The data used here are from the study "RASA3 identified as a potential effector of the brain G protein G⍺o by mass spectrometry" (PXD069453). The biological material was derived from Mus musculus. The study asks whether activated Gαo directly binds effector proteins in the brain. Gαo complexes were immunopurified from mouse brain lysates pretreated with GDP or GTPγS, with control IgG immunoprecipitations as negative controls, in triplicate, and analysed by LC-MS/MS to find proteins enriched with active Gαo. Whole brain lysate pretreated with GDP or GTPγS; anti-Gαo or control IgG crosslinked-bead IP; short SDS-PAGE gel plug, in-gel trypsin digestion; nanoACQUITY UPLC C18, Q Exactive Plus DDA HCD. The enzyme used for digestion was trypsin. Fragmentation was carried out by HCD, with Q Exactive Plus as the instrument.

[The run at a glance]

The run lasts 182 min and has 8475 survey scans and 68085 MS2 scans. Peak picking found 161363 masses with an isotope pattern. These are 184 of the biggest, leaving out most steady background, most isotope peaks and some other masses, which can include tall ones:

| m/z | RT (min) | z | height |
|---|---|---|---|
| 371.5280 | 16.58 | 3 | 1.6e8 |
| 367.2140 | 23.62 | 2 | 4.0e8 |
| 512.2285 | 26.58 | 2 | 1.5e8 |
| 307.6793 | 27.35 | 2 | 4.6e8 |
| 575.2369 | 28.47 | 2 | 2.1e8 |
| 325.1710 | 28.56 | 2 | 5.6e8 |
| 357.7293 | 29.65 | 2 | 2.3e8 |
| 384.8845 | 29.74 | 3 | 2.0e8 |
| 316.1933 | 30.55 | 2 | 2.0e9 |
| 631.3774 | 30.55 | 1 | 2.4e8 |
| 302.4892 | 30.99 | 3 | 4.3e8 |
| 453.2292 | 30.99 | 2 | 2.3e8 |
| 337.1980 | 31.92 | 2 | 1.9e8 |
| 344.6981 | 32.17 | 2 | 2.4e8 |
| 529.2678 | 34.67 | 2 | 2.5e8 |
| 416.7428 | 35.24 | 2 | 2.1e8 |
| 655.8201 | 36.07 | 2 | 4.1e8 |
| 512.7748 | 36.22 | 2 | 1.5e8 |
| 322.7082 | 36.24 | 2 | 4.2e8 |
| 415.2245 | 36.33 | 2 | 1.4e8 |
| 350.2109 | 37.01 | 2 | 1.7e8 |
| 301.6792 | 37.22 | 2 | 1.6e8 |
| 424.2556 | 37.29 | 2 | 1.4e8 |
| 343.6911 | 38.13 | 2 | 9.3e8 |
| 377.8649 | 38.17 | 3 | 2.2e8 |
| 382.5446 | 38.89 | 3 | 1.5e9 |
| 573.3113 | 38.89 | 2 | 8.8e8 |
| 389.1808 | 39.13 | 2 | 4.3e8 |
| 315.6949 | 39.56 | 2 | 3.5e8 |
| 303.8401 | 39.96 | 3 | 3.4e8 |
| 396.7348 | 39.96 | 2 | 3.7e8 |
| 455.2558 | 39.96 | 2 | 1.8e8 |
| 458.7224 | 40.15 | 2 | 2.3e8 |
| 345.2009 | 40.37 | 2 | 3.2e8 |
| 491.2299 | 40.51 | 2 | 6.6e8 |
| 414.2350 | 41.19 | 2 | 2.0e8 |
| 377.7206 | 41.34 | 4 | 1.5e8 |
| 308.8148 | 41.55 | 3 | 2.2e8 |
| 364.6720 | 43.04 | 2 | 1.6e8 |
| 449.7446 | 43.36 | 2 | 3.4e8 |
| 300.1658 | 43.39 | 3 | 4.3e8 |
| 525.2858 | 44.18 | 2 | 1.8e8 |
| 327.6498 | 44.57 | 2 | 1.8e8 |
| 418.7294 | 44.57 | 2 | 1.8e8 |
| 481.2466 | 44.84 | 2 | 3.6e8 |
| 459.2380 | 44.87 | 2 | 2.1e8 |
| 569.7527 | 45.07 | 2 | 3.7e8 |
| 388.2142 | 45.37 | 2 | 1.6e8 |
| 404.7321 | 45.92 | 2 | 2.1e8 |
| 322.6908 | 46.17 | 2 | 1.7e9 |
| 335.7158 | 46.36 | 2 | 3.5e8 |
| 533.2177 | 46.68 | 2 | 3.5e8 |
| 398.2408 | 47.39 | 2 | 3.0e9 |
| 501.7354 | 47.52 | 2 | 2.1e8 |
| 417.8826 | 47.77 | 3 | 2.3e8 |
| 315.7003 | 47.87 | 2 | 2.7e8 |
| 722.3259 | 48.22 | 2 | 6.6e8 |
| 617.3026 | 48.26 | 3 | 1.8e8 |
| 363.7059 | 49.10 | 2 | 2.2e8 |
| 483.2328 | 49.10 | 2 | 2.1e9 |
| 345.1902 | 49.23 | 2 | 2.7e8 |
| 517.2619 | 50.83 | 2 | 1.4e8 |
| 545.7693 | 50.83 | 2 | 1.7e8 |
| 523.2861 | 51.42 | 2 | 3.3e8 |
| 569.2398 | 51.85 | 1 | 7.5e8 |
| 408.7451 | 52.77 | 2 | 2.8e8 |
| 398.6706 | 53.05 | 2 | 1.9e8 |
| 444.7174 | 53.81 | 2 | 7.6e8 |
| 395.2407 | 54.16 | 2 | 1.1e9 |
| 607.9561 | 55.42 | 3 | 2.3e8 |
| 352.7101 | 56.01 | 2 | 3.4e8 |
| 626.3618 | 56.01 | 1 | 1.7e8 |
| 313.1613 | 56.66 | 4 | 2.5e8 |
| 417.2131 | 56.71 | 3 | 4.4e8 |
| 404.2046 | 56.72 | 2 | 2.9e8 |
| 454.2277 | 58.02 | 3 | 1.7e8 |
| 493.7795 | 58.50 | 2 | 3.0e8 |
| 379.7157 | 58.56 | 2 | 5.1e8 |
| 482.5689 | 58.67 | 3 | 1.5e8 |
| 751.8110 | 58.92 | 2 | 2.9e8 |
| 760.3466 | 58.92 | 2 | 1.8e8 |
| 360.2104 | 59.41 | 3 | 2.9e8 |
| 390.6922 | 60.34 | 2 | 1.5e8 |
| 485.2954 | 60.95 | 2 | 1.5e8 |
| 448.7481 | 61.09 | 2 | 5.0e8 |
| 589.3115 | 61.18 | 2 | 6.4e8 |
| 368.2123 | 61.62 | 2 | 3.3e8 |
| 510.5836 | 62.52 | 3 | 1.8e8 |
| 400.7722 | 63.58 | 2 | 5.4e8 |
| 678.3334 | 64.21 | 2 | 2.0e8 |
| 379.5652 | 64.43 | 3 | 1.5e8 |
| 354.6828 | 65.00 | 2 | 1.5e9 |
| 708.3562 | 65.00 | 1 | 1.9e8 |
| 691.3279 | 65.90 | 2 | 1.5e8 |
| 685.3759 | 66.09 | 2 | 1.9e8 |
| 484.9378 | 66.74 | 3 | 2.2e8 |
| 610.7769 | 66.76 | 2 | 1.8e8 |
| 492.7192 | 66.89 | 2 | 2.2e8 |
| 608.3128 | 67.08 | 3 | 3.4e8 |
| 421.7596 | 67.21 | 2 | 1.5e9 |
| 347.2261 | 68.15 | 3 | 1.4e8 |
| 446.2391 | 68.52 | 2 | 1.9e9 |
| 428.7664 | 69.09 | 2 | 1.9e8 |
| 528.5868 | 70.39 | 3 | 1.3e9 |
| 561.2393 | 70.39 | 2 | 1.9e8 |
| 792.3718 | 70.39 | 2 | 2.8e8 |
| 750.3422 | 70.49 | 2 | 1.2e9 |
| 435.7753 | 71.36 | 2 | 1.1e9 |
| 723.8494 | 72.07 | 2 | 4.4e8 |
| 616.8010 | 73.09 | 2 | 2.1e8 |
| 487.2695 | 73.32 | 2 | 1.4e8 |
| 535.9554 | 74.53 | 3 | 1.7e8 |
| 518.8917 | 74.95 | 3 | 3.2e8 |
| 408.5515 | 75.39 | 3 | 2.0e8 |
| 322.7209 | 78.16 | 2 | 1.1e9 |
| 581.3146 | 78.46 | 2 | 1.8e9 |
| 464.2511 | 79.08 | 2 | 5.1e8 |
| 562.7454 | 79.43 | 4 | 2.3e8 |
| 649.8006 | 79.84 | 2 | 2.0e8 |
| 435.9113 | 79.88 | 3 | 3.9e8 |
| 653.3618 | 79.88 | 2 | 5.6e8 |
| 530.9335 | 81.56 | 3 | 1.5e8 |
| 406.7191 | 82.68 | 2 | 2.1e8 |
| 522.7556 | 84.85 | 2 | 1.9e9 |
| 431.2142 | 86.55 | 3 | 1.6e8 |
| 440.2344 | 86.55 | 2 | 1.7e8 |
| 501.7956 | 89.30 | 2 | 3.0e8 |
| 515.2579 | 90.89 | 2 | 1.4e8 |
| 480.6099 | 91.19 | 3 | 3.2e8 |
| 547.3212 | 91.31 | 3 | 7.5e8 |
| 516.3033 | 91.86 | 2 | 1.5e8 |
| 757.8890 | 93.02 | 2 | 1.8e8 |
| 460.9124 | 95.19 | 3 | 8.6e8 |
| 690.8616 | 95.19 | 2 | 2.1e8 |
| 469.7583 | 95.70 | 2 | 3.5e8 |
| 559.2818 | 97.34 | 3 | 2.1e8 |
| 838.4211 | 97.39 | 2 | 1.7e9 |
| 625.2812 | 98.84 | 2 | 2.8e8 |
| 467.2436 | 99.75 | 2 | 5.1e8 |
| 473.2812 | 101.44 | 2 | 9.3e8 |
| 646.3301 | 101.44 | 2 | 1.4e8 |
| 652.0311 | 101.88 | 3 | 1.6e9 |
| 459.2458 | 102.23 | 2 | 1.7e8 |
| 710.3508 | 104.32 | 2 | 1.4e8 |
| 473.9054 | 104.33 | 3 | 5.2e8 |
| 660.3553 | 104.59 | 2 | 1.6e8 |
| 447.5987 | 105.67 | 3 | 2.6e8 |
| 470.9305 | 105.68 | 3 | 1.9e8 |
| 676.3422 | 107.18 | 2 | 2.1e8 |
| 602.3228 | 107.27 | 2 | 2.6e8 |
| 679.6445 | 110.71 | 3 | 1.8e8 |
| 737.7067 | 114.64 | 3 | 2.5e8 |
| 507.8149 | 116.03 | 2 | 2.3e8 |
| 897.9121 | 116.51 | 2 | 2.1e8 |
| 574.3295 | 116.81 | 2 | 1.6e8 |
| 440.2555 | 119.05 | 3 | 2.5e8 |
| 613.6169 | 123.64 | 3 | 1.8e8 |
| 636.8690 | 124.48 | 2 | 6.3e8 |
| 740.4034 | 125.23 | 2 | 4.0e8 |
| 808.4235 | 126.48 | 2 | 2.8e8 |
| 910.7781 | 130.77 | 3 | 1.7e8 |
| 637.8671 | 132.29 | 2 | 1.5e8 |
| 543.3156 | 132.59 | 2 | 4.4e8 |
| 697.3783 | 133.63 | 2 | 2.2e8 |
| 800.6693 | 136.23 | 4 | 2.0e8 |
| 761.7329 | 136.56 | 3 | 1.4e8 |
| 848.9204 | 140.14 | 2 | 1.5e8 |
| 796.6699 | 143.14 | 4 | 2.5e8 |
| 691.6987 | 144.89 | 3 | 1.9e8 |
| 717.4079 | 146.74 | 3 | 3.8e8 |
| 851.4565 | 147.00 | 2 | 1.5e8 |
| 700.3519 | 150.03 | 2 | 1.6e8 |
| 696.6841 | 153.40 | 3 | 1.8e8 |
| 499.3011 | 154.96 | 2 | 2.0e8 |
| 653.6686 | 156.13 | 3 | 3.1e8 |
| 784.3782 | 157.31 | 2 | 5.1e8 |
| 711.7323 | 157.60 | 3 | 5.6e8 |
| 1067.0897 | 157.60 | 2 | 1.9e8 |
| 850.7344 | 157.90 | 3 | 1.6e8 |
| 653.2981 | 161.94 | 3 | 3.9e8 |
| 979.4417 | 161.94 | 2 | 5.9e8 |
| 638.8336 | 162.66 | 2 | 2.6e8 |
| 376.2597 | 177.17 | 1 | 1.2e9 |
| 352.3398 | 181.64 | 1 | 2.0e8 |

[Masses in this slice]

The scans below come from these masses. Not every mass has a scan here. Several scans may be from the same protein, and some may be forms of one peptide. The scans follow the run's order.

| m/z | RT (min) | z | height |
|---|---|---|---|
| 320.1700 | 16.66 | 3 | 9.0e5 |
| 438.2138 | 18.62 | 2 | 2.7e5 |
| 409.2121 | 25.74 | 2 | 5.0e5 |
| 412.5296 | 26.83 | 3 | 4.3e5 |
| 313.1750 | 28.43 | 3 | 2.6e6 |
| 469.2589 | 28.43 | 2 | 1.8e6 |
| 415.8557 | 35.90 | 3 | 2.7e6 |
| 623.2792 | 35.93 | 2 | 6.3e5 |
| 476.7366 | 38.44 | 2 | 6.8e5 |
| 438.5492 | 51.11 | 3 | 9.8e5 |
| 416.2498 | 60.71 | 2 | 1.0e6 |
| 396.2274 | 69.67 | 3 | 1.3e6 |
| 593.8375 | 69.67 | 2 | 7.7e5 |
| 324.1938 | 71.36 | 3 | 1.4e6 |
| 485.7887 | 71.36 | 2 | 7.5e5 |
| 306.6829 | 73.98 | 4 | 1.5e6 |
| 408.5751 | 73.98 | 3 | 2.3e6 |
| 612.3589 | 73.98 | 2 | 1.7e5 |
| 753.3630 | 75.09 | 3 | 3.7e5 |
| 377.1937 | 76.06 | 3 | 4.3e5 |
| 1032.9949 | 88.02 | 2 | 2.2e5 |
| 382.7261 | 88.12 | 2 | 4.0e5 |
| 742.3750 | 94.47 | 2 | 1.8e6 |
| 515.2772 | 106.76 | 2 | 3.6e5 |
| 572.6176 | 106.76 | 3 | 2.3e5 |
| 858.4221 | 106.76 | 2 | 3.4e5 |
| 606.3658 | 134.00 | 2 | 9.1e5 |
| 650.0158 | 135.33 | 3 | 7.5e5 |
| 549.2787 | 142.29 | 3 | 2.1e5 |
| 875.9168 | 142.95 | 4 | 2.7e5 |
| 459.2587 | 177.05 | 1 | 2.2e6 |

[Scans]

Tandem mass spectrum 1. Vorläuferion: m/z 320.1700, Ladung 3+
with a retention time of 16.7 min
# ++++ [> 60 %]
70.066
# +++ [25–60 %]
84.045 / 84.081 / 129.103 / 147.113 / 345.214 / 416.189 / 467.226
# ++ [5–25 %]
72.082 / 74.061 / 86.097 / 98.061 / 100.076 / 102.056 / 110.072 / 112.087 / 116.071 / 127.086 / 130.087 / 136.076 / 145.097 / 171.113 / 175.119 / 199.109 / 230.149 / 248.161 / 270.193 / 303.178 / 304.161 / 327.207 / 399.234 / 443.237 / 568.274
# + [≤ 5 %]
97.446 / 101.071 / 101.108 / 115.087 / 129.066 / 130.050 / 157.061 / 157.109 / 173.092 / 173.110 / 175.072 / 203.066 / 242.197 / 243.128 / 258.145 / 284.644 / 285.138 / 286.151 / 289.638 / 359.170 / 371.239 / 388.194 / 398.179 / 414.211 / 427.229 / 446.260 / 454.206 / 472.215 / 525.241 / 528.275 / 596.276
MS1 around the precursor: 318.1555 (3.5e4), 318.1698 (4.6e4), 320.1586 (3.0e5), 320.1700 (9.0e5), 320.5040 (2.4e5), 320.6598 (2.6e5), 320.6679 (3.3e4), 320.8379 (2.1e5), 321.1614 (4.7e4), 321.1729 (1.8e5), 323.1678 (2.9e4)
Rank 1: SDRGPTPTK [firm]
From: Signal-induced proliferation-associated 1-like protein 1 (Sipa1l1, Q8C0T5)
Peak annotations:
ion	m/z
y1+	147.113
y1++	74.061
y2+	248.161
y3+	345.214
y3++	173.110
y4+	446.260
b2+	203.066
b3+	359.170
b4+	416.189
y1-H2O+	129.103
y1-NH3+	130.087
y2-H2O+	230.149
y2-NH3++	116.071
y3-H2O+	327.207
y8-H2O++	427.229
b4-H2O+	398.179
b6-H2O+	596.276
a2+	175.072
a4+	388.194
Imm-P	70.066
Imm-K-NH3	84.081
Imm-K	101.108
Imm-R-NH3	112.087

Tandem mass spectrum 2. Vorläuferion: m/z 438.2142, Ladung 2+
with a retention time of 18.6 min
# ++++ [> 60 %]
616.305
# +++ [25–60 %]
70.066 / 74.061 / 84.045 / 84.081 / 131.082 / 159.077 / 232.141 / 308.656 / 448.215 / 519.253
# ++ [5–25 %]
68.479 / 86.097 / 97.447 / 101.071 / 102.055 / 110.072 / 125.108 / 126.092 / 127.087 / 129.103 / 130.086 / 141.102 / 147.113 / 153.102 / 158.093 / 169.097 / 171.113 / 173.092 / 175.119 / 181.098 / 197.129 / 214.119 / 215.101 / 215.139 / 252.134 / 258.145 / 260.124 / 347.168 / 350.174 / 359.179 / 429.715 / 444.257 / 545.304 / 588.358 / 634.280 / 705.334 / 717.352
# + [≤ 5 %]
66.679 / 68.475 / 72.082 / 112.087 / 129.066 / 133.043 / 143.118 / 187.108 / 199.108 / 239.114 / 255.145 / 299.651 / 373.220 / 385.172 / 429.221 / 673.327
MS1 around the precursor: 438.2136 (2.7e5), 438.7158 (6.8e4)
Rank 1: SATPATDGR [firm]
From: CaM kinase-like vesicle-associated protein (Camkv, Q3UHL1)
Peak annotations:
ion	m/z
y1+	175.119
y2+	232.141
y3+	347.168
y4+	448.215
y5+	519.253
y6+	616.305
y6++	308.656
y7+	717.352
y7++	359.179
b2+	159.077
b3+	260.124
y1-NH3+	158.093
y6-H2O++	299.651
y7-H2O++	350.174
a2+	131.082
int. PA-CO	141.102
int. PA	169.097
int. TP-CO	171.113
int. AT	173.092
int. TP-H2O	181.098
int. TP	199.108
int. PATD	385.172
Imm-P	70.066
Imm-T	74.061
Imm-R-NH3	112.087

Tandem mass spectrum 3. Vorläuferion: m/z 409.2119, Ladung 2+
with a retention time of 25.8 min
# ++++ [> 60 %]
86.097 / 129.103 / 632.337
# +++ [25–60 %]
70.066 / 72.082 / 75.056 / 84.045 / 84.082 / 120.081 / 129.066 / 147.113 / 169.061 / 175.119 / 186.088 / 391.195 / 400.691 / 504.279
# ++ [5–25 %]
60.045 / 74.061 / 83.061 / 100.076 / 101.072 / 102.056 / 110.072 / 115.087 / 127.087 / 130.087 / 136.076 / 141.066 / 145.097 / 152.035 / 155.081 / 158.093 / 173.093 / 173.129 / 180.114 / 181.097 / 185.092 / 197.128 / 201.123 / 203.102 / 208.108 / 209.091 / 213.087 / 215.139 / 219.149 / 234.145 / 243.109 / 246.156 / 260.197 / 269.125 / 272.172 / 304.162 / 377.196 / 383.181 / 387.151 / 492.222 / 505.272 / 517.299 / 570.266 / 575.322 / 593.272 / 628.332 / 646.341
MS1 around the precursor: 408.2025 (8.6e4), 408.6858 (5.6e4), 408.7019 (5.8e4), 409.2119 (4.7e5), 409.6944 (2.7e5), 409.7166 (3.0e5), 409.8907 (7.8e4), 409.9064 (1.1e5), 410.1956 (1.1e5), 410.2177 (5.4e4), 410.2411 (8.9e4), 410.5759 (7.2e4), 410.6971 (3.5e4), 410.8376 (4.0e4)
Rank 1: GQGALSER [firm]
From: Receptor expression-enhancing protein 1 (Reep1, Q8BGH4)
Peak annotations:
ion	m/z
y1+	175.119
y2+	304.162
y3+	391.195
y4+	504.279
y6+	632.337
b2+	186.088
b3+	243.109
b2-NH3+	169.061
a2+	158.093
Imm-S	60.045
Imm-E-H2O	84.045
Imm-L/I	86.097
Imm-Q	101.072
Imm-E	102.056

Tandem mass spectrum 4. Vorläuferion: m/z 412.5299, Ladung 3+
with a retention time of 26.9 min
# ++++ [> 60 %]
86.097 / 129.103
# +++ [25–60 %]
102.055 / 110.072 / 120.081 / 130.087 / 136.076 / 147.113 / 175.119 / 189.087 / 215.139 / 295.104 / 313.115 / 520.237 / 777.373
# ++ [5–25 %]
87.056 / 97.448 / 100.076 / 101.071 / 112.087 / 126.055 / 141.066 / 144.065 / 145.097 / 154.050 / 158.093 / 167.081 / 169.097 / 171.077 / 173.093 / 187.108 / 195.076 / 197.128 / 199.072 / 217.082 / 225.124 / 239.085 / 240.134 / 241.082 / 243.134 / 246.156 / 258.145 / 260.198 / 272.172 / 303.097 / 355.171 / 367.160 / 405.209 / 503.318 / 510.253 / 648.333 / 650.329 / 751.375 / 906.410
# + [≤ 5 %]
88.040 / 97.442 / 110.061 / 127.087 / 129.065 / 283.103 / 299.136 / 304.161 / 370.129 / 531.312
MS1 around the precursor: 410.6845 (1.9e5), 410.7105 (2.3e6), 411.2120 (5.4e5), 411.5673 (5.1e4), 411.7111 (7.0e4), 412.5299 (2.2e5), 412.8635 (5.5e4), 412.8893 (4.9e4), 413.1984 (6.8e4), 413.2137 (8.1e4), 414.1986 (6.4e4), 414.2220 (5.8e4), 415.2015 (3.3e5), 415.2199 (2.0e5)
Rank 1: SELEEKDTER [firm]
From: Cytospin-A (Specc1l, Q2KN98)
Peak annotations:
ion	m/z
y1+	175.119
y2+	304.161
y3+	405.209
y4+	520.237
y5+	648.333
y6+	777.373
y7+	906.410
y8++	510.253
b2+	217.082
y1-NH3+	158.093
b2-H2O+	199.072
a2+	189.087
Imm-L/I	86.097
Imm-D	88.040
Imm-E	102.055
Imm-R-NH3	112.087

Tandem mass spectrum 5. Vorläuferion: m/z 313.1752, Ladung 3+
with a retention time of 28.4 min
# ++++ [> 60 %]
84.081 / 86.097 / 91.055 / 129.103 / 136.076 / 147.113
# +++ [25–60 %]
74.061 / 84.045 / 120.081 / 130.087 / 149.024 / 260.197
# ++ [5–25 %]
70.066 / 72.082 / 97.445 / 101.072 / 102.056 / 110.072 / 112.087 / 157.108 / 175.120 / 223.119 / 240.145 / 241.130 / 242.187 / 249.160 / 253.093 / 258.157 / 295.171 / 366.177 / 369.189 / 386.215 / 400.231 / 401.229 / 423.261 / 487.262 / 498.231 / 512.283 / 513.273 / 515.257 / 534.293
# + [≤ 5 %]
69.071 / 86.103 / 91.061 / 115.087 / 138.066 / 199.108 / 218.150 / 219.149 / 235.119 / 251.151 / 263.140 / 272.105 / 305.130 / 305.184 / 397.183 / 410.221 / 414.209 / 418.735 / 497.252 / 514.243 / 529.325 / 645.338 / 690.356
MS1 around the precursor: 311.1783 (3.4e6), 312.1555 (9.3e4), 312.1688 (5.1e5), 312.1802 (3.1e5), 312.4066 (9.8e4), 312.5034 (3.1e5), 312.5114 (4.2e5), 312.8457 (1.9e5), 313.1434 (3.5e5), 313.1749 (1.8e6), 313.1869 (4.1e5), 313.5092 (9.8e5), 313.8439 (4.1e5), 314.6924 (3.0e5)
Rank 1: TRQEYLK [firm]
From: Signal-induced proliferation-associated 1-like protein 1 (Sipa1l1, Q8C0T5) (or a close relative)
Peak annotations:
ion	m/z
y1+	147.113
y1++	74.061
y2+	260.197
y3+	423.261
y6++	418.735
b2+	258.157
b3+	386.215
b4+	515.257
y1-H2O+	129.103
y1-NH3+	130.087
y2-H2O+	242.187
y4-H2O+	534.293
y6-NH3++	410.221
b2-H2O+	240.145
b2-NH3+	241.130
b3-NH3+	369.189
b4-H2O+	497.252
b4-NH3+	498.231
a4+	487.262
int. RQE	414.209
Imm-E-H2O	84.045
Imm-K-NH3	84.081
Imm-L/I	86.097
Imm-Q	101.072
Imm-E	102.056
Imm-R-NH3	112.087
Imm-Y	136.076

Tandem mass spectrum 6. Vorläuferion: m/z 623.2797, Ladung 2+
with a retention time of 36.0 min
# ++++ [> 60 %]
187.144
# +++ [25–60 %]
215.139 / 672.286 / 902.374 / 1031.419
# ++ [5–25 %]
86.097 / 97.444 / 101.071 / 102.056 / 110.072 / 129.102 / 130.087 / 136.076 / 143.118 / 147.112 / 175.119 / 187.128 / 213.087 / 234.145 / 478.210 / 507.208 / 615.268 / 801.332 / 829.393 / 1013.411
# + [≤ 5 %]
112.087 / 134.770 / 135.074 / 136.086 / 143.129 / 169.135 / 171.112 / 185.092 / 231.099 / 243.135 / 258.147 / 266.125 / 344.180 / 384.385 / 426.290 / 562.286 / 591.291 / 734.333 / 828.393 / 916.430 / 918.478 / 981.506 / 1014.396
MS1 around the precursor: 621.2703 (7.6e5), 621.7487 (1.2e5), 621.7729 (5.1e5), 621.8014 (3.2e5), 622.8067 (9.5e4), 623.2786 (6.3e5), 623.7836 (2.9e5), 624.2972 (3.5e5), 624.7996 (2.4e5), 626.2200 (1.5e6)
Rank 1: TLETEGHGMDR [firm]
From: Signal-induced proliferation-associated 1-like protein 1 (Sipa1l1, Q8C0T5)
Peak annotations:
ion	m/z
y1+	175.119
y4+	478.210
y5+	615.268
y6+	672.286
y7+	801.332
y8+	902.374
y9+	1031.419
b2+	215.139
b3+	344.180
y9-H2O+	1013.411
y9-NH3+	1014.396
y9-H2O++	507.208
a2+	187.144
int. ET-H2O	213.087
int. ET	231.099
int. LE	243.135
Imm-L/I	86.097
Imm-E	102.056
Imm-H	110.072
Imm-R-NH3	112.087

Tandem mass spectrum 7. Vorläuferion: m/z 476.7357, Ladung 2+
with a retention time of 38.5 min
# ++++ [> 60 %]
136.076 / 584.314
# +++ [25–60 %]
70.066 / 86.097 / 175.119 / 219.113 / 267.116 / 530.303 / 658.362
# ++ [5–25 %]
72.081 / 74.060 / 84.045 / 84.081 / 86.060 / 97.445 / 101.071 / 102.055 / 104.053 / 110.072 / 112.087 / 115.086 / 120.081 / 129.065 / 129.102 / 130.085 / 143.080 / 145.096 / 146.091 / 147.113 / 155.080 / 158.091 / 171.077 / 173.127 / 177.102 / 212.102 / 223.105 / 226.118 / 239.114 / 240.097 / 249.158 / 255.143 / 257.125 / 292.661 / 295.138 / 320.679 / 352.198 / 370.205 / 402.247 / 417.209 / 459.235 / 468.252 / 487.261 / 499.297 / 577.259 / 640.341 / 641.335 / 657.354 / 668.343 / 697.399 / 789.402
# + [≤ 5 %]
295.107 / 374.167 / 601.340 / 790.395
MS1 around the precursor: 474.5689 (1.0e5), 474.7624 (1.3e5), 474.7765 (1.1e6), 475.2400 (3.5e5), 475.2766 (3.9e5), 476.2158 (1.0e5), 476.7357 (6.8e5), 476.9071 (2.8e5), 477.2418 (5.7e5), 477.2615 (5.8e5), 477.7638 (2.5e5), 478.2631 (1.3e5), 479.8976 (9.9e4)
Rank 1: YMQQNIR [firm]
From: Cadherin-2 (Cdh2, P15116)
Peak annotations:
ion	m/z
y1+	175.119
y3+	402.247
y4+	530.303
y5+	658.362
y6+	789.402
b2+	295.107
y1-NH3+	158.091
y5-NH3+	641.335
a2+	267.116
Imm-Q-NH3	84.045
Imm-L/I	86.097
Imm-Q	101.071
Imm-M	104.053
Imm-R-NH3	112.087
Imm-Y	136.076

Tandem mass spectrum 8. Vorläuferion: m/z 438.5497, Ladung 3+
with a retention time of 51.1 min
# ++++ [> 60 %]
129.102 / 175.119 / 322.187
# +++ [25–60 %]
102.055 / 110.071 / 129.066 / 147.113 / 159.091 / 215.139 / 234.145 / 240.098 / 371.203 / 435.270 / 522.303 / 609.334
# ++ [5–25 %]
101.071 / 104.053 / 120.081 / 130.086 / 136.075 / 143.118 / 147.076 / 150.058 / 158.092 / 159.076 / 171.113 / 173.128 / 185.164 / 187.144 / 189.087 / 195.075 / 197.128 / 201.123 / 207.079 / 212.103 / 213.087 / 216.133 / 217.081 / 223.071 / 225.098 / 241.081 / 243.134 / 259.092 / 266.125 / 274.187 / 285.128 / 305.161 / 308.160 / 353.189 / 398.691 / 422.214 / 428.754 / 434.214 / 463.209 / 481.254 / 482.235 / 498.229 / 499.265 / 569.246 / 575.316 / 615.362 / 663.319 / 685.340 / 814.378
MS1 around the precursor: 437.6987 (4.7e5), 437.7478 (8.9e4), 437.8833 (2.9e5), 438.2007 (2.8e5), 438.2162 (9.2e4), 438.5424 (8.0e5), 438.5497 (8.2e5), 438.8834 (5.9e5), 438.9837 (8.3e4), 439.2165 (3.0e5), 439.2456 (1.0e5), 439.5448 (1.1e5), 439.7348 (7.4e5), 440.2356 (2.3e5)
Rank 1: SKSETGDSSIFR [firm]
From: Signal-induced proliferation-associated 1-like protein 1 (Sipa1l1, Q8C0T5)
Peak annotations:
ion	m/z
y1+	175.119
y2+	322.187
y3+	435.270
y4+	522.303
y5+	609.334
b2+	216.133
y1-NH3+	158.092
y2-NH3+	305.161
Imm-E	102.055
Imm-F	120.081

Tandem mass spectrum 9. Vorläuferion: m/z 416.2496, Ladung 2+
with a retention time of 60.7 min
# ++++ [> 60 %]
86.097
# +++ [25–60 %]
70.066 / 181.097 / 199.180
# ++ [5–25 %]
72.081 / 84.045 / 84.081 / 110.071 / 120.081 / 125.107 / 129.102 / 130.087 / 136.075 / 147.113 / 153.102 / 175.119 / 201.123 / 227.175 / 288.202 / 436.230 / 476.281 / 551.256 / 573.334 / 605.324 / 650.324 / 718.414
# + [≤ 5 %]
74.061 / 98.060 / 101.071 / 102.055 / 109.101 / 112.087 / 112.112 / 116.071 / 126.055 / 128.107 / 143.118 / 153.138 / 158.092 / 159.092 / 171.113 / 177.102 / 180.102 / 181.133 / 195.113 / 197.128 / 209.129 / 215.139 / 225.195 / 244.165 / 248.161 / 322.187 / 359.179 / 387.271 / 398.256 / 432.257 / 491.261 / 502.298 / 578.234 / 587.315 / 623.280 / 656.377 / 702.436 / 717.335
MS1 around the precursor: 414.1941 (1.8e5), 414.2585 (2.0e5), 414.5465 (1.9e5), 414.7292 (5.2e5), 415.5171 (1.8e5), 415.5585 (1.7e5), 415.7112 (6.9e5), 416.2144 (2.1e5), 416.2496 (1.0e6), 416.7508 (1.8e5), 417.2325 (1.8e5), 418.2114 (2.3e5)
Rank 1: LLESTLR [firm]
From: Huntingtin (Htt, P42859)
Peak annotations:
ion	m/z
y1+	175.119
y2+	288.202
y4+	476.281
y5+	605.324
y6+	718.414
b2+	227.175
y1-NH3+	158.092
y5-H2O+	587.315
a2+	199.180
Imm-T	74.061
Imm-E-H2O	84.045
Imm-L/I	86.097
Imm-E	102.055
Imm-R-NH3	112.087

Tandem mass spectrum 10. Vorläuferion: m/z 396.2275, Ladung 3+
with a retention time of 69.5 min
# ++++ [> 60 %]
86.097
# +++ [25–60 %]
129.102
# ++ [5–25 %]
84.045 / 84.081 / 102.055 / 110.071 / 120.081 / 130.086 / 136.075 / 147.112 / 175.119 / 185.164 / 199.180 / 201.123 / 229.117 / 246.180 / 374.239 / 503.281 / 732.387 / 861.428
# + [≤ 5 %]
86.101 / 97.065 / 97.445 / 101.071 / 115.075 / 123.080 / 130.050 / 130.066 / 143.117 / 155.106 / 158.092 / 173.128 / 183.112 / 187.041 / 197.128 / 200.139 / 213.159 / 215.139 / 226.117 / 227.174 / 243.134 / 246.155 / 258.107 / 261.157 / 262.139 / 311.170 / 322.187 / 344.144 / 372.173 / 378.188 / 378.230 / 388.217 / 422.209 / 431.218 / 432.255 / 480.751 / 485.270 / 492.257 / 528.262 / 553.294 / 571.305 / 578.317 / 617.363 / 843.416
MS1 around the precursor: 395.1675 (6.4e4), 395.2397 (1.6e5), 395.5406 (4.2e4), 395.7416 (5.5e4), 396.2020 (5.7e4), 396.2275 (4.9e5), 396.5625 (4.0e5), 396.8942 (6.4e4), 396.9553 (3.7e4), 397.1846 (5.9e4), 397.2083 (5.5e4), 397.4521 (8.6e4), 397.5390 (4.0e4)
Rank 1: LLVEDLNKDK [firm]
From: Zinc transporter ZIP10 (Slc39a10, Q6P5F6)
Peak annotations:
ion	m/z
y1+	147.112
y2+	262.139
y5+	617.363
y6+	732.387
y7+	861.428
y7++	431.218
y8++	480.751
b2+	227.174
y1-H2O+	129.102
y1-NH3+	130.086
y7-H2O+	843.416
y7-H2O++	422.209
a2+	199.180
int. LV-CO	185.164
int. VE-CO	201.123
int. LV	213.159
int. VE	229.117
int. VED	344.144
Imm-E-H2O	84.045
Imm-K-NH3	84.081
Imm-L/I	86.097
Imm-E	102.055

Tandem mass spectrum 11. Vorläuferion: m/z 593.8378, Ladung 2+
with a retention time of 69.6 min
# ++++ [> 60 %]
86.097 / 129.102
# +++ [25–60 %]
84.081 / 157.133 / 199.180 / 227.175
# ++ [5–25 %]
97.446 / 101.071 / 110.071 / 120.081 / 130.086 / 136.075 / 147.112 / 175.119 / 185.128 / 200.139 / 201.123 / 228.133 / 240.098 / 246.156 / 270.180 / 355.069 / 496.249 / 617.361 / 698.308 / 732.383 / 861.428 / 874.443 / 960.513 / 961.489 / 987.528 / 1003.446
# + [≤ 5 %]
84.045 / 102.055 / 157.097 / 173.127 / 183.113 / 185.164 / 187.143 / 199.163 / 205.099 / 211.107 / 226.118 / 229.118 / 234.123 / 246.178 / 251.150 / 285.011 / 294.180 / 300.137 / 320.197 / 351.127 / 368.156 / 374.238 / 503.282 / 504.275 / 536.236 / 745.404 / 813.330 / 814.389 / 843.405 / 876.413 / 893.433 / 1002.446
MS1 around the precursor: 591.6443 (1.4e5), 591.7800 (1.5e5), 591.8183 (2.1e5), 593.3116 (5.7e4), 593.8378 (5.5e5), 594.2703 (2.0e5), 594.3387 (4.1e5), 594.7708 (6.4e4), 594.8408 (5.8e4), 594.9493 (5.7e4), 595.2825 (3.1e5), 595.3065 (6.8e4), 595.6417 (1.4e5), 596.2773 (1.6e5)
Same neutral mass as scan 10, in a different charge state and at about the same time. Shared peaks include that scan's b2+, y1+, y5+, y6+ and y7+.
Rank 1: LLVEDLNKDK [firm]
From: Zinc transporter ZIP10 (Slc39a10, Q6P5F6)
Peak annotations:
ion	m/z
y1+	147.112
y4+	504.275
y5+	617.361
y6+	732.383
y7+	861.428
b2+	227.175
y1-H2O+	129.102
y1-NH3+	130.086
y7-H2O+	843.405
a2+	199.180
Imm-E-H2O	84.045
Imm-K-NH3	84.081
Imm-L/I	86.097
Imm-E	102.055

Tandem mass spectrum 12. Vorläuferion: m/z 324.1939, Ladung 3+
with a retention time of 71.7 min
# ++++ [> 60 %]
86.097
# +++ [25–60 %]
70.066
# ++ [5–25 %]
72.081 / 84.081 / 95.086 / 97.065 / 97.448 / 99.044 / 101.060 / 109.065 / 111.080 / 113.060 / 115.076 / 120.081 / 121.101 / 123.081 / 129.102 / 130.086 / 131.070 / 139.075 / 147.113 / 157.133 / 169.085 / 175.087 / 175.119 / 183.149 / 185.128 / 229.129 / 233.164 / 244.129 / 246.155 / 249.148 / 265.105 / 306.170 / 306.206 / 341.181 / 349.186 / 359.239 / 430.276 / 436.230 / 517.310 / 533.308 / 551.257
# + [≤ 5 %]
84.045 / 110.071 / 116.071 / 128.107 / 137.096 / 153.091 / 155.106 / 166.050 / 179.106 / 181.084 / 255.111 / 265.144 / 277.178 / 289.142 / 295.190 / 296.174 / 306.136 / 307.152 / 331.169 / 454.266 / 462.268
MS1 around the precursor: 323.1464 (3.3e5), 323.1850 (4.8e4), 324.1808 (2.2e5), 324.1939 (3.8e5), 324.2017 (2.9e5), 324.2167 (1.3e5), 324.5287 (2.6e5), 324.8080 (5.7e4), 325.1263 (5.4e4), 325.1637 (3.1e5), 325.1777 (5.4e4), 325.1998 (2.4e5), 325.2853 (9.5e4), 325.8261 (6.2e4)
Rank 1: KDPLSALAR [firm]
From: Cytospin-A (Specc1l, Q2KN98)
Peak annotations:
ion	m/z
y1+	175.119
y2+	246.155
y3+	359.239
y4+	430.276
y5+	517.310
b2+	244.129
b3+	341.181
b4+	454.266
y2-NH3+	229.129
Imm-P	70.066
Imm-K-NH3	84.081
Imm-L/I	86.097

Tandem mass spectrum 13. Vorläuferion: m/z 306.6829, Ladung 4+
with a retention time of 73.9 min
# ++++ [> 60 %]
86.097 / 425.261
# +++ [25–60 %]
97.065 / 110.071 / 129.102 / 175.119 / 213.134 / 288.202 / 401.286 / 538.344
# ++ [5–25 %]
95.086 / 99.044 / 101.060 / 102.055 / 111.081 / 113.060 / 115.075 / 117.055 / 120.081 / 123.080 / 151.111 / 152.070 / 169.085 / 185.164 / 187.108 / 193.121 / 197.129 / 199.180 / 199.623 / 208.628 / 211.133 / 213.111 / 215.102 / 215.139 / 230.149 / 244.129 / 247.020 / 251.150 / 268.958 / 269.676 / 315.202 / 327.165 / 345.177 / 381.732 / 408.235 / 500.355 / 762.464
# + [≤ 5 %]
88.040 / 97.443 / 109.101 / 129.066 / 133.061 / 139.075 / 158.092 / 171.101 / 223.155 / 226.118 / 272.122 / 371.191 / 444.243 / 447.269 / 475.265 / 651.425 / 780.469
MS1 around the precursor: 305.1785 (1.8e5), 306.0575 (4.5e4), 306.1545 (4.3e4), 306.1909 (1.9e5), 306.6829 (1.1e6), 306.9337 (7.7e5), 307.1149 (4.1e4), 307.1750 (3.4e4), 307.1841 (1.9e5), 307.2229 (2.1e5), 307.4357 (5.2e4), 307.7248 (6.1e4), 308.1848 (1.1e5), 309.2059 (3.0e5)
Rank 1: TKDVEILHLR [firm]
From: Cytospin-A (Specc1l, Q2KN98)
Peak annotations:
ion	m/z
y1+	175.119
y2+	288.202
y3+	425.261
y3++	213.134
y4+	538.344
y4++	269.676
y5+	651.425
y6+	780.469
b2+	230.149
b3+	345.177
b4+	444.243
y1-NH3+	158.092
y3-NH3+	408.235
y6-H2O+	762.464
y6-H2O++	381.732
b3-H2O+	327.165
int. DV-CO	187.108
int. DV	215.102
int. LH-CO	223.155
int. KD	244.129
int. LH	251.150
Imm-L/I	86.097
Imm-D	88.040
Imm-E	102.055
Imm-H	110.071

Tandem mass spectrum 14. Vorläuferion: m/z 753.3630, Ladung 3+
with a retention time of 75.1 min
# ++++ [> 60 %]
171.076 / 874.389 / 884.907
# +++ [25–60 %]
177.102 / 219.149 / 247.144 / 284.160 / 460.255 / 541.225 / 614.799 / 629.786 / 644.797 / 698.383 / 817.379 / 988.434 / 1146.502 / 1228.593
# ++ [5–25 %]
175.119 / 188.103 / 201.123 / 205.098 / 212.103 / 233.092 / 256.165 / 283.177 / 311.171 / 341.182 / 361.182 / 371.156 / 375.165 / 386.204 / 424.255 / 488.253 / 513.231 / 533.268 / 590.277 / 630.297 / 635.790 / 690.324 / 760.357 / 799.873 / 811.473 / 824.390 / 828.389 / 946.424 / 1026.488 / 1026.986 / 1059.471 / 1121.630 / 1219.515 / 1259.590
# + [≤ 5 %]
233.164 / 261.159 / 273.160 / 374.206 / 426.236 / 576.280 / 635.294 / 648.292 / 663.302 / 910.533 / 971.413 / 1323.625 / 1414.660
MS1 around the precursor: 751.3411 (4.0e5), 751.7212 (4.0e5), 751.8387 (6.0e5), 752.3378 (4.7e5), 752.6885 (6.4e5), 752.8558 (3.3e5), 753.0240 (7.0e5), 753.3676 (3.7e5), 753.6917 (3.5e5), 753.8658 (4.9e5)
Rank 1: unassigned

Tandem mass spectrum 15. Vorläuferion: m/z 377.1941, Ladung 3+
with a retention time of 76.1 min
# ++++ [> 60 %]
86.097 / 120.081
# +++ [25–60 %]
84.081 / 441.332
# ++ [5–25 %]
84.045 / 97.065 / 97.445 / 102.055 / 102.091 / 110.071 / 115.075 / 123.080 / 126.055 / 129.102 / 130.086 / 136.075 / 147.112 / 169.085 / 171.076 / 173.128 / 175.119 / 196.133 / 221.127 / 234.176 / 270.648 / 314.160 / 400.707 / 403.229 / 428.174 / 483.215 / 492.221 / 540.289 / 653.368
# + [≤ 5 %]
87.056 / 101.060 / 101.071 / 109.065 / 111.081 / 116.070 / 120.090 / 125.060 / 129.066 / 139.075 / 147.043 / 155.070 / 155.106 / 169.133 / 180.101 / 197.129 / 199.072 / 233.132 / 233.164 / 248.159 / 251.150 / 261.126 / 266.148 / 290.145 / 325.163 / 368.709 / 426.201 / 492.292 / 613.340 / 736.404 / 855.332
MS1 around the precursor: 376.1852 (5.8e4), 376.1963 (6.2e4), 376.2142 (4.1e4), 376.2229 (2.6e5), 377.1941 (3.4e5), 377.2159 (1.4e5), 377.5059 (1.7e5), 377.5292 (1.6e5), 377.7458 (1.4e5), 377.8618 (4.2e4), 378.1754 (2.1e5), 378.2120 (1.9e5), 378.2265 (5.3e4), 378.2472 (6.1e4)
Rank 1: ESLM(ox)LHLDR [firm]
From: Signal-induced proliferation-associated 1-like protein 1 (Sipa1l1, Q8C0T5)
Peak annotations:
ion	m/z
y1+	175.119
y2+	290.145
y3+	403.229
y4+	540.289
y4++	270.648
y5+	653.368
y6++	400.707
y6-CH4SO+	736.404
y6-CH4SO++	368.709
b2-H2O+	199.072
a1+	102.055
Imm-E-H2O	84.045
Imm-L/I	86.097
Imm-H	110.071

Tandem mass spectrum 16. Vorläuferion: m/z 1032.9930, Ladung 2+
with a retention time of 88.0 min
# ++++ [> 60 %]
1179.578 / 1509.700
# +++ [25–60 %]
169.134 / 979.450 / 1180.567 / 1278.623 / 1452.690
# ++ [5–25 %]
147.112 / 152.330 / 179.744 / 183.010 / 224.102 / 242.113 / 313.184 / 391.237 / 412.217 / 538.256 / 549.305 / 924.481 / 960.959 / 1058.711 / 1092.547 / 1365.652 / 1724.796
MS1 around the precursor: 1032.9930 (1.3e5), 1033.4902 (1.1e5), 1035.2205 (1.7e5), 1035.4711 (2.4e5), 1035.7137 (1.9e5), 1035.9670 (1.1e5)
Rank 1: GSPVSQGSSVSLNSNDSAMLK [firm]
From: Signal-induced proliferation-associated 1-like protein 1 (Sipa1l1, Q8C0T5)
Peak annotations:
ion	m/z
y1+	147.112
y3+	391.237
y5+	549.305
y9+	979.450
y10+	1092.547
y11+	1179.578
y12+	1278.623
y13+	1365.652
y14+	1452.690
y15+	1509.700
y17+	1724.796
y19++	960.959
b3+	242.113
b3-H2O+	224.102
b6-H2O+	538.256
int. PVSQ	412.217

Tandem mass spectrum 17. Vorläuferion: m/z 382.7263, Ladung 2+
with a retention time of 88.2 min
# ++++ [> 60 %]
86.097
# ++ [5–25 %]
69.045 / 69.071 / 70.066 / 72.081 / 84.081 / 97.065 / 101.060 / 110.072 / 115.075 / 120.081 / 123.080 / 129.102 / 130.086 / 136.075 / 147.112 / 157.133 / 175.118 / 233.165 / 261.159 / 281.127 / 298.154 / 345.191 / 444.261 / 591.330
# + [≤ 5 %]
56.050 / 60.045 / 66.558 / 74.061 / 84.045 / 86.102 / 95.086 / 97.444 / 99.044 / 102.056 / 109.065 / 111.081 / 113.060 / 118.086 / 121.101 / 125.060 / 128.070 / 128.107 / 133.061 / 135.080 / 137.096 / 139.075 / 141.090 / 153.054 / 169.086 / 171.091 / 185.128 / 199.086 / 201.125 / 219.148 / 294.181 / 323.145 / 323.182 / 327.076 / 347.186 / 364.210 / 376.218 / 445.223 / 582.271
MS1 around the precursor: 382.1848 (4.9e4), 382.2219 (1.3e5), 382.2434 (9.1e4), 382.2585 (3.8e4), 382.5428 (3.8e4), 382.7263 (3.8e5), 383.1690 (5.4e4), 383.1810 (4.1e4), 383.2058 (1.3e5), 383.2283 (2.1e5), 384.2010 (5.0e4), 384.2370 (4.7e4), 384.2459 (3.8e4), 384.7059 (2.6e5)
Rank 1: unassigned

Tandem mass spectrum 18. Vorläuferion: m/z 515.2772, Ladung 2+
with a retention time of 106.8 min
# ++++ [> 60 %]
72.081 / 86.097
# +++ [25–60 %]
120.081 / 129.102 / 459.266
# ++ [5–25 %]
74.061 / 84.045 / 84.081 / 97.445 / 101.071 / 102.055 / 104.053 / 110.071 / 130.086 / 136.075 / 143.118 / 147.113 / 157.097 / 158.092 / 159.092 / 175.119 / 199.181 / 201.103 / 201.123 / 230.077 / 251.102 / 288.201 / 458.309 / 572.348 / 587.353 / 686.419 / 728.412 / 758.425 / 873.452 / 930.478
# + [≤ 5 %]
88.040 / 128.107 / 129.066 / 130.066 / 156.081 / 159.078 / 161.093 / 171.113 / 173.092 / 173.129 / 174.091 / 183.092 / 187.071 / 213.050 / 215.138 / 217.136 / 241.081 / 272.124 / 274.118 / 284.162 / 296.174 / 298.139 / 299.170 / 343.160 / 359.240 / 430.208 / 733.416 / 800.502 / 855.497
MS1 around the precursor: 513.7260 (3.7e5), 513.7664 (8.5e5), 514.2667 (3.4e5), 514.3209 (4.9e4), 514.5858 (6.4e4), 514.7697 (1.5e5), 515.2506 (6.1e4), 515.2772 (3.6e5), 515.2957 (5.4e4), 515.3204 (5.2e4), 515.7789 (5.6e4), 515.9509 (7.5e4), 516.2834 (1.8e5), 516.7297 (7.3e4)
Rank 1: VGDWLGNIR [firm]
From: Huntingtin (Htt, P42859)
Peak annotations:
ion	m/z
y1+	175.119
y2+	288.201
y4+	459.266
y5+	572.348
y6+	758.425
y7+	873.452
y8+	930.478
b2+	157.097
b3+	272.124
y1-NH3+	158.092
a2+	129.102
int. LG-CO	143.118
int. LG	171.113
Imm-V	72.081
Imm-L/I	86.097
Imm-D	88.040
Imm-W	159.092

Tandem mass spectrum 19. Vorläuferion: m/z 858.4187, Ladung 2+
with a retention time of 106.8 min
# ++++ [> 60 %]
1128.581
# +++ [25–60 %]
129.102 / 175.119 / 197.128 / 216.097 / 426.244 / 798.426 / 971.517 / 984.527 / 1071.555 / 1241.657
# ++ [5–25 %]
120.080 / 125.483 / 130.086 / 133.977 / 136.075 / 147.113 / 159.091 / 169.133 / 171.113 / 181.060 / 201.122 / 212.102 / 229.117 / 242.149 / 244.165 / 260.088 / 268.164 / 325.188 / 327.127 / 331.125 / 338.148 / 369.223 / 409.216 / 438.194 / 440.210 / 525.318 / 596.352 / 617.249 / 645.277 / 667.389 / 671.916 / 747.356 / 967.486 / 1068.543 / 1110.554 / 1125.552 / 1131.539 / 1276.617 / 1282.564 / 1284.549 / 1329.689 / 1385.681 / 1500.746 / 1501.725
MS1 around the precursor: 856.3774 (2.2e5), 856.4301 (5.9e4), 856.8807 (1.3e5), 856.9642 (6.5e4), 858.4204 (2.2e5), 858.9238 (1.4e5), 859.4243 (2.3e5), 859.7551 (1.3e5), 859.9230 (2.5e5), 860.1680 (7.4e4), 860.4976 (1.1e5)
Rank 1: SQN(deam)GSLGSSVMAAVGPPR [firm]
From: Signal-induced proliferation-associated 1-like protein 1 (Sipa1l1, Q8C0T5)
Peak annotations:
ion	m/z
y1+	175.119
y3+	369.223
y4+	426.244
y5+	525.318
y6+	596.352
y7+	667.389
y8+	798.426
y10+	984.527
y11+	1071.555
y12+	1128.581
y13+	1241.657
y16+	1500.746
b2+	216.097
b3+	331.125
b7+	645.277
y4-NH3+	409.216
int. LG	171.113
int. SL	201.122
int. AAV	242.149
int. N(deam)GS	260.088
int. AVGP	325.188

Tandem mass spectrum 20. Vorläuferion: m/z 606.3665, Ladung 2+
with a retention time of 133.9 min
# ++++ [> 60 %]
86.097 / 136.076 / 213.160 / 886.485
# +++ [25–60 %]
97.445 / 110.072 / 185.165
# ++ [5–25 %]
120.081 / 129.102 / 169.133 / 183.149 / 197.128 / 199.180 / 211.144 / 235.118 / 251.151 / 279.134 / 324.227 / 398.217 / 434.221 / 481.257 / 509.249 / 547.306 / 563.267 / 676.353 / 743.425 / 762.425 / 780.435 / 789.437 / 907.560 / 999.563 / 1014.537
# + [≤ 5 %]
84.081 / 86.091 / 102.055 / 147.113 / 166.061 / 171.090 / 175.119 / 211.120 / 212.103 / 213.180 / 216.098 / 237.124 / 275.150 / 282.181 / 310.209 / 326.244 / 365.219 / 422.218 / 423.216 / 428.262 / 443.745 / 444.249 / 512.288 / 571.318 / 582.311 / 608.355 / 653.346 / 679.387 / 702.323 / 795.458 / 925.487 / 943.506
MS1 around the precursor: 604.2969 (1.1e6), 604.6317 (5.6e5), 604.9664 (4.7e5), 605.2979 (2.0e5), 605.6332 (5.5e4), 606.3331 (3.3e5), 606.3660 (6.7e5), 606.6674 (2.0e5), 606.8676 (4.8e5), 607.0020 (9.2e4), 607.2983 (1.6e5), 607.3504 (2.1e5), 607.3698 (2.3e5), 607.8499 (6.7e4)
Rank 1: IVIPLIEEASK [firm]
From: Dual specificity calcium/calmodulin-dependent 3',5'-cyclic nucleotide phosphodiesterase 1A (Pde1a, Q61481)
Peak annotations:
ion	m/z
y1+	147.113
y4+	434.221
y5+	563.267
y6+	676.353
y7+	789.437
y8+	886.485
y8++	443.745
y9+	999.563
b2+	213.160
b3+	326.244
b8+	907.560
y1-H2O+	129.102
a2+	185.165
int. IP-CO	183.149
int. IP	211.144
int. IPL	324.227
int. PLIEE	582.311
int. PLIEEA	653.346
Imm-K-NH3	84.081
Imm-L/I	86.097
Imm-E	102.055
y8++ isotope	444.249

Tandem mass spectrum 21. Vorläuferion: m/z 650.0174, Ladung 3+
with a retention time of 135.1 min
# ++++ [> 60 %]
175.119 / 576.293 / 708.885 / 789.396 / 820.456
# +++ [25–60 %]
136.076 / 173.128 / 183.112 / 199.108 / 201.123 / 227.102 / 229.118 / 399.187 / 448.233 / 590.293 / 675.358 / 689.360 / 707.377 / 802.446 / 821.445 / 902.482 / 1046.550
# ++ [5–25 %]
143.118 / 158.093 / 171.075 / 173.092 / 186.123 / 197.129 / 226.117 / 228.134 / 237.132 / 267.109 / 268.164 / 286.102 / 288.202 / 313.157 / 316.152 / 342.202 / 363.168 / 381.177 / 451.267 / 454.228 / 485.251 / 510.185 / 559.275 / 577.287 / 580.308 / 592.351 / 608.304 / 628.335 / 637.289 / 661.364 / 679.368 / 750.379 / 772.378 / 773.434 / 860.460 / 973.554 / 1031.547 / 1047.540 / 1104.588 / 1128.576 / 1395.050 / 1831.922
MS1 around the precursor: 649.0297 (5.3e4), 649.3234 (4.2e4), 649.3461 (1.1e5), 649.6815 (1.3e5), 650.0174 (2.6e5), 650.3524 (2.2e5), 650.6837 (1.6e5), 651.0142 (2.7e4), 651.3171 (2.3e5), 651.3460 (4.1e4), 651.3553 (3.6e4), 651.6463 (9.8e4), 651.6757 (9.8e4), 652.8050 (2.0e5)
Rank 1: EVLEHVIPELNVQC(cam)LR [firm]
From: Signal-induced proliferation-associated 1-like protein 1 (Sipa1l1, Q8C0T5)
Peak annotations:
ion	m/z
y1+	175.119
y2+	288.202
y3+	448.233
y4+	576.293
y5+	675.358
y6+	789.396
y7+	902.482
y9+	1128.576
y14++	860.460
b2+	229.118
b3+	342.202
b5+	608.304
b6+	707.377
b7+	820.456
b9+	1046.550
y1-NH3+	158.093
y6-NH3+	772.378
b5-H2O+	590.293
b6-H2O+	689.360
b7-H2O+	802.446
b11-H2O++	628.335
a2+	201.123
a5+	580.308
int. PE-CO	199.108
int. PE	227.102
int. LN	228.134
int. EH	267.109
int. PELN	454.228

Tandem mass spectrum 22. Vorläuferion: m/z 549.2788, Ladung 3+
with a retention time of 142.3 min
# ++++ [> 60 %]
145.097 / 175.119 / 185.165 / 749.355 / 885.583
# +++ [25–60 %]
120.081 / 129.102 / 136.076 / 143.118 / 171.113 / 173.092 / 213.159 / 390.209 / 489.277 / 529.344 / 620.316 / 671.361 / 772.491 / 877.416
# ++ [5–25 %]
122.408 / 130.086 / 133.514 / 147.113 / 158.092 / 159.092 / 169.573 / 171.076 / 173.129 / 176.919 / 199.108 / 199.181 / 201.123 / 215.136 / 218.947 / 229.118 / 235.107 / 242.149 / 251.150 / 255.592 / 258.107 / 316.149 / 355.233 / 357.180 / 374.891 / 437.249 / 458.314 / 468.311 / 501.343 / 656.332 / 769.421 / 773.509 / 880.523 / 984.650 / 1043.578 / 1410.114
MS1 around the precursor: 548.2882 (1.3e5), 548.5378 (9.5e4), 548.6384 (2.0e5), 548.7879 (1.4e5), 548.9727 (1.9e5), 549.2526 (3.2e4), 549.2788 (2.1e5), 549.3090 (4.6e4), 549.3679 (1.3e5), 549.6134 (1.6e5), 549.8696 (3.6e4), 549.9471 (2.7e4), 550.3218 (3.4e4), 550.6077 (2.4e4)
Rank 1: GIVEQEIQEMVSQR [firm]
From: Huntingtin (Htt, P42859)
Peak annotations:
ion	m/z
y1+	175.119
y3+	390.209
y4+	489.277
y5+	620.316
y6+	749.355
y7+	877.416
b2+	171.113
b6+	656.332
y1-NH3+	158.092
a2+	143.118

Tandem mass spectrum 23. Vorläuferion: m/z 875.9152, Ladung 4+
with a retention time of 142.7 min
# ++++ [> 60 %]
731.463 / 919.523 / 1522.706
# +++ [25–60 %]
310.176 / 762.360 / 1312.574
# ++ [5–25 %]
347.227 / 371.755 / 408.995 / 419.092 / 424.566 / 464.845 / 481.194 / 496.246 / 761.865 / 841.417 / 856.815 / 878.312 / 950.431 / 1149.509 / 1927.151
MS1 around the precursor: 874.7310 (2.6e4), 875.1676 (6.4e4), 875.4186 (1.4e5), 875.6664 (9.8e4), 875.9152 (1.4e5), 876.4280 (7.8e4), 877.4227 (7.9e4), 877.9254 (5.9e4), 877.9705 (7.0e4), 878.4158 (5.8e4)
Rank 1: unknown

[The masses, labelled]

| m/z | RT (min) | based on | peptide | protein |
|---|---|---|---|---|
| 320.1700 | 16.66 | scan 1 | SDRGPTPTK | Sipa1l1 |
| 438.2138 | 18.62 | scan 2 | SATPATDGR | Camkv |
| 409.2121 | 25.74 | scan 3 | GQGALSER | Reep1 |
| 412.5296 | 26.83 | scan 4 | SELEEKDTER | Specc1l |
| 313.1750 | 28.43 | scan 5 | TRQEYLK | Sipa1l1 (or a close relative) |
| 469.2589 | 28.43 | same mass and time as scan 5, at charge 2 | TRQEYLK | Sipa1l1 (or a close relative) |
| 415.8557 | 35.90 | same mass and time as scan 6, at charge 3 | TLETEGHGMDR | Sipa1l1 |
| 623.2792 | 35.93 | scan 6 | TLETEGHGMDR | Sipa1l1 |
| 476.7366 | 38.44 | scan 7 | YMQQNIR | Cdh2 |
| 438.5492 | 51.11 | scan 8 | SKSETGDSSIFR | Sipa1l1 |
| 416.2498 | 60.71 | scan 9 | LLESTLR | Htt |
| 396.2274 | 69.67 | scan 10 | LLVEDLNKDK | Slc39a10 |
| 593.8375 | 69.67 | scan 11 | LLVEDLNKDK | Slc39a10 |
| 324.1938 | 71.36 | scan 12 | KDPLSALAR | Specc1l |
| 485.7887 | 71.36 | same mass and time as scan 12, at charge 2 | KDPLSALAR | Specc1l |
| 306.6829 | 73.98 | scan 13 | TKDVEILHLR | Specc1l |
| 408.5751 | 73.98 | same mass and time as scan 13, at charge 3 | TKDVEILHLR | Specc1l |
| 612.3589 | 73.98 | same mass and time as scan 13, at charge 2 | TKDVEILHLR | Specc1l |
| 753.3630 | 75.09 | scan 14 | unknown | - |
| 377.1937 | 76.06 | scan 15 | ESLM(ox)LHLDR | Sipa1l1 |
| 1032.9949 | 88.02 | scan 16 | GSPVSQGSSVSLNSNDSAMLK | Sipa1l1 |
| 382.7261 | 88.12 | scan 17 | unknown | - |
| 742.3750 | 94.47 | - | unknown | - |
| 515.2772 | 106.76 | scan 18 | VGDWLGNIR | Htt |
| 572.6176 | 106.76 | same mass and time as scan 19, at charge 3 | SQN(deam)GSLGSSVMAAVGPPR | Sipa1l1 |
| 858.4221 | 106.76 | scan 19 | SQN(deam)GSLGSSVMAAVGPPR | Sipa1l1 |
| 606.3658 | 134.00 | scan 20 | IVIPLIEEASK | Pde1a |
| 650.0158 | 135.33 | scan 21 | EVLEHVIPELNVQC(cam)LR | Sipa1l1 |
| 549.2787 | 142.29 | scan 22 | GIVEQEIQEMVSQR | Htt |
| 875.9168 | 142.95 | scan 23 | unknown | - |
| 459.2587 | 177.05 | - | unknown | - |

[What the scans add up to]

- Scans 1, 5, 6, 8, 15, 16, 19 and 21: 8 peptides of Signal-induced proliferation-associated 1-like protein 1 (Sipa1l1, Q8C0T5). These scans cover residues 41-58, 113-133, 234-242, 286-297, 468-476, 572-587, 808-814 and 1355-1365 of its 1782 residues. 1 of the peptides could also come from a close relative.
- Scans 4, 12 and 13: 3 peptides of Cytospin-A (Specc1l, Q2KN98). These scans cover residues 194-203, 675-684 and 1000-1008 of its 1118 residues.
- Scans 9, 18 and 22: 3 peptides of Huntingtin (Htt, P42859). These scans cover residues 767-775, 2529-2542 and 2743-2749 of its 3119 residues.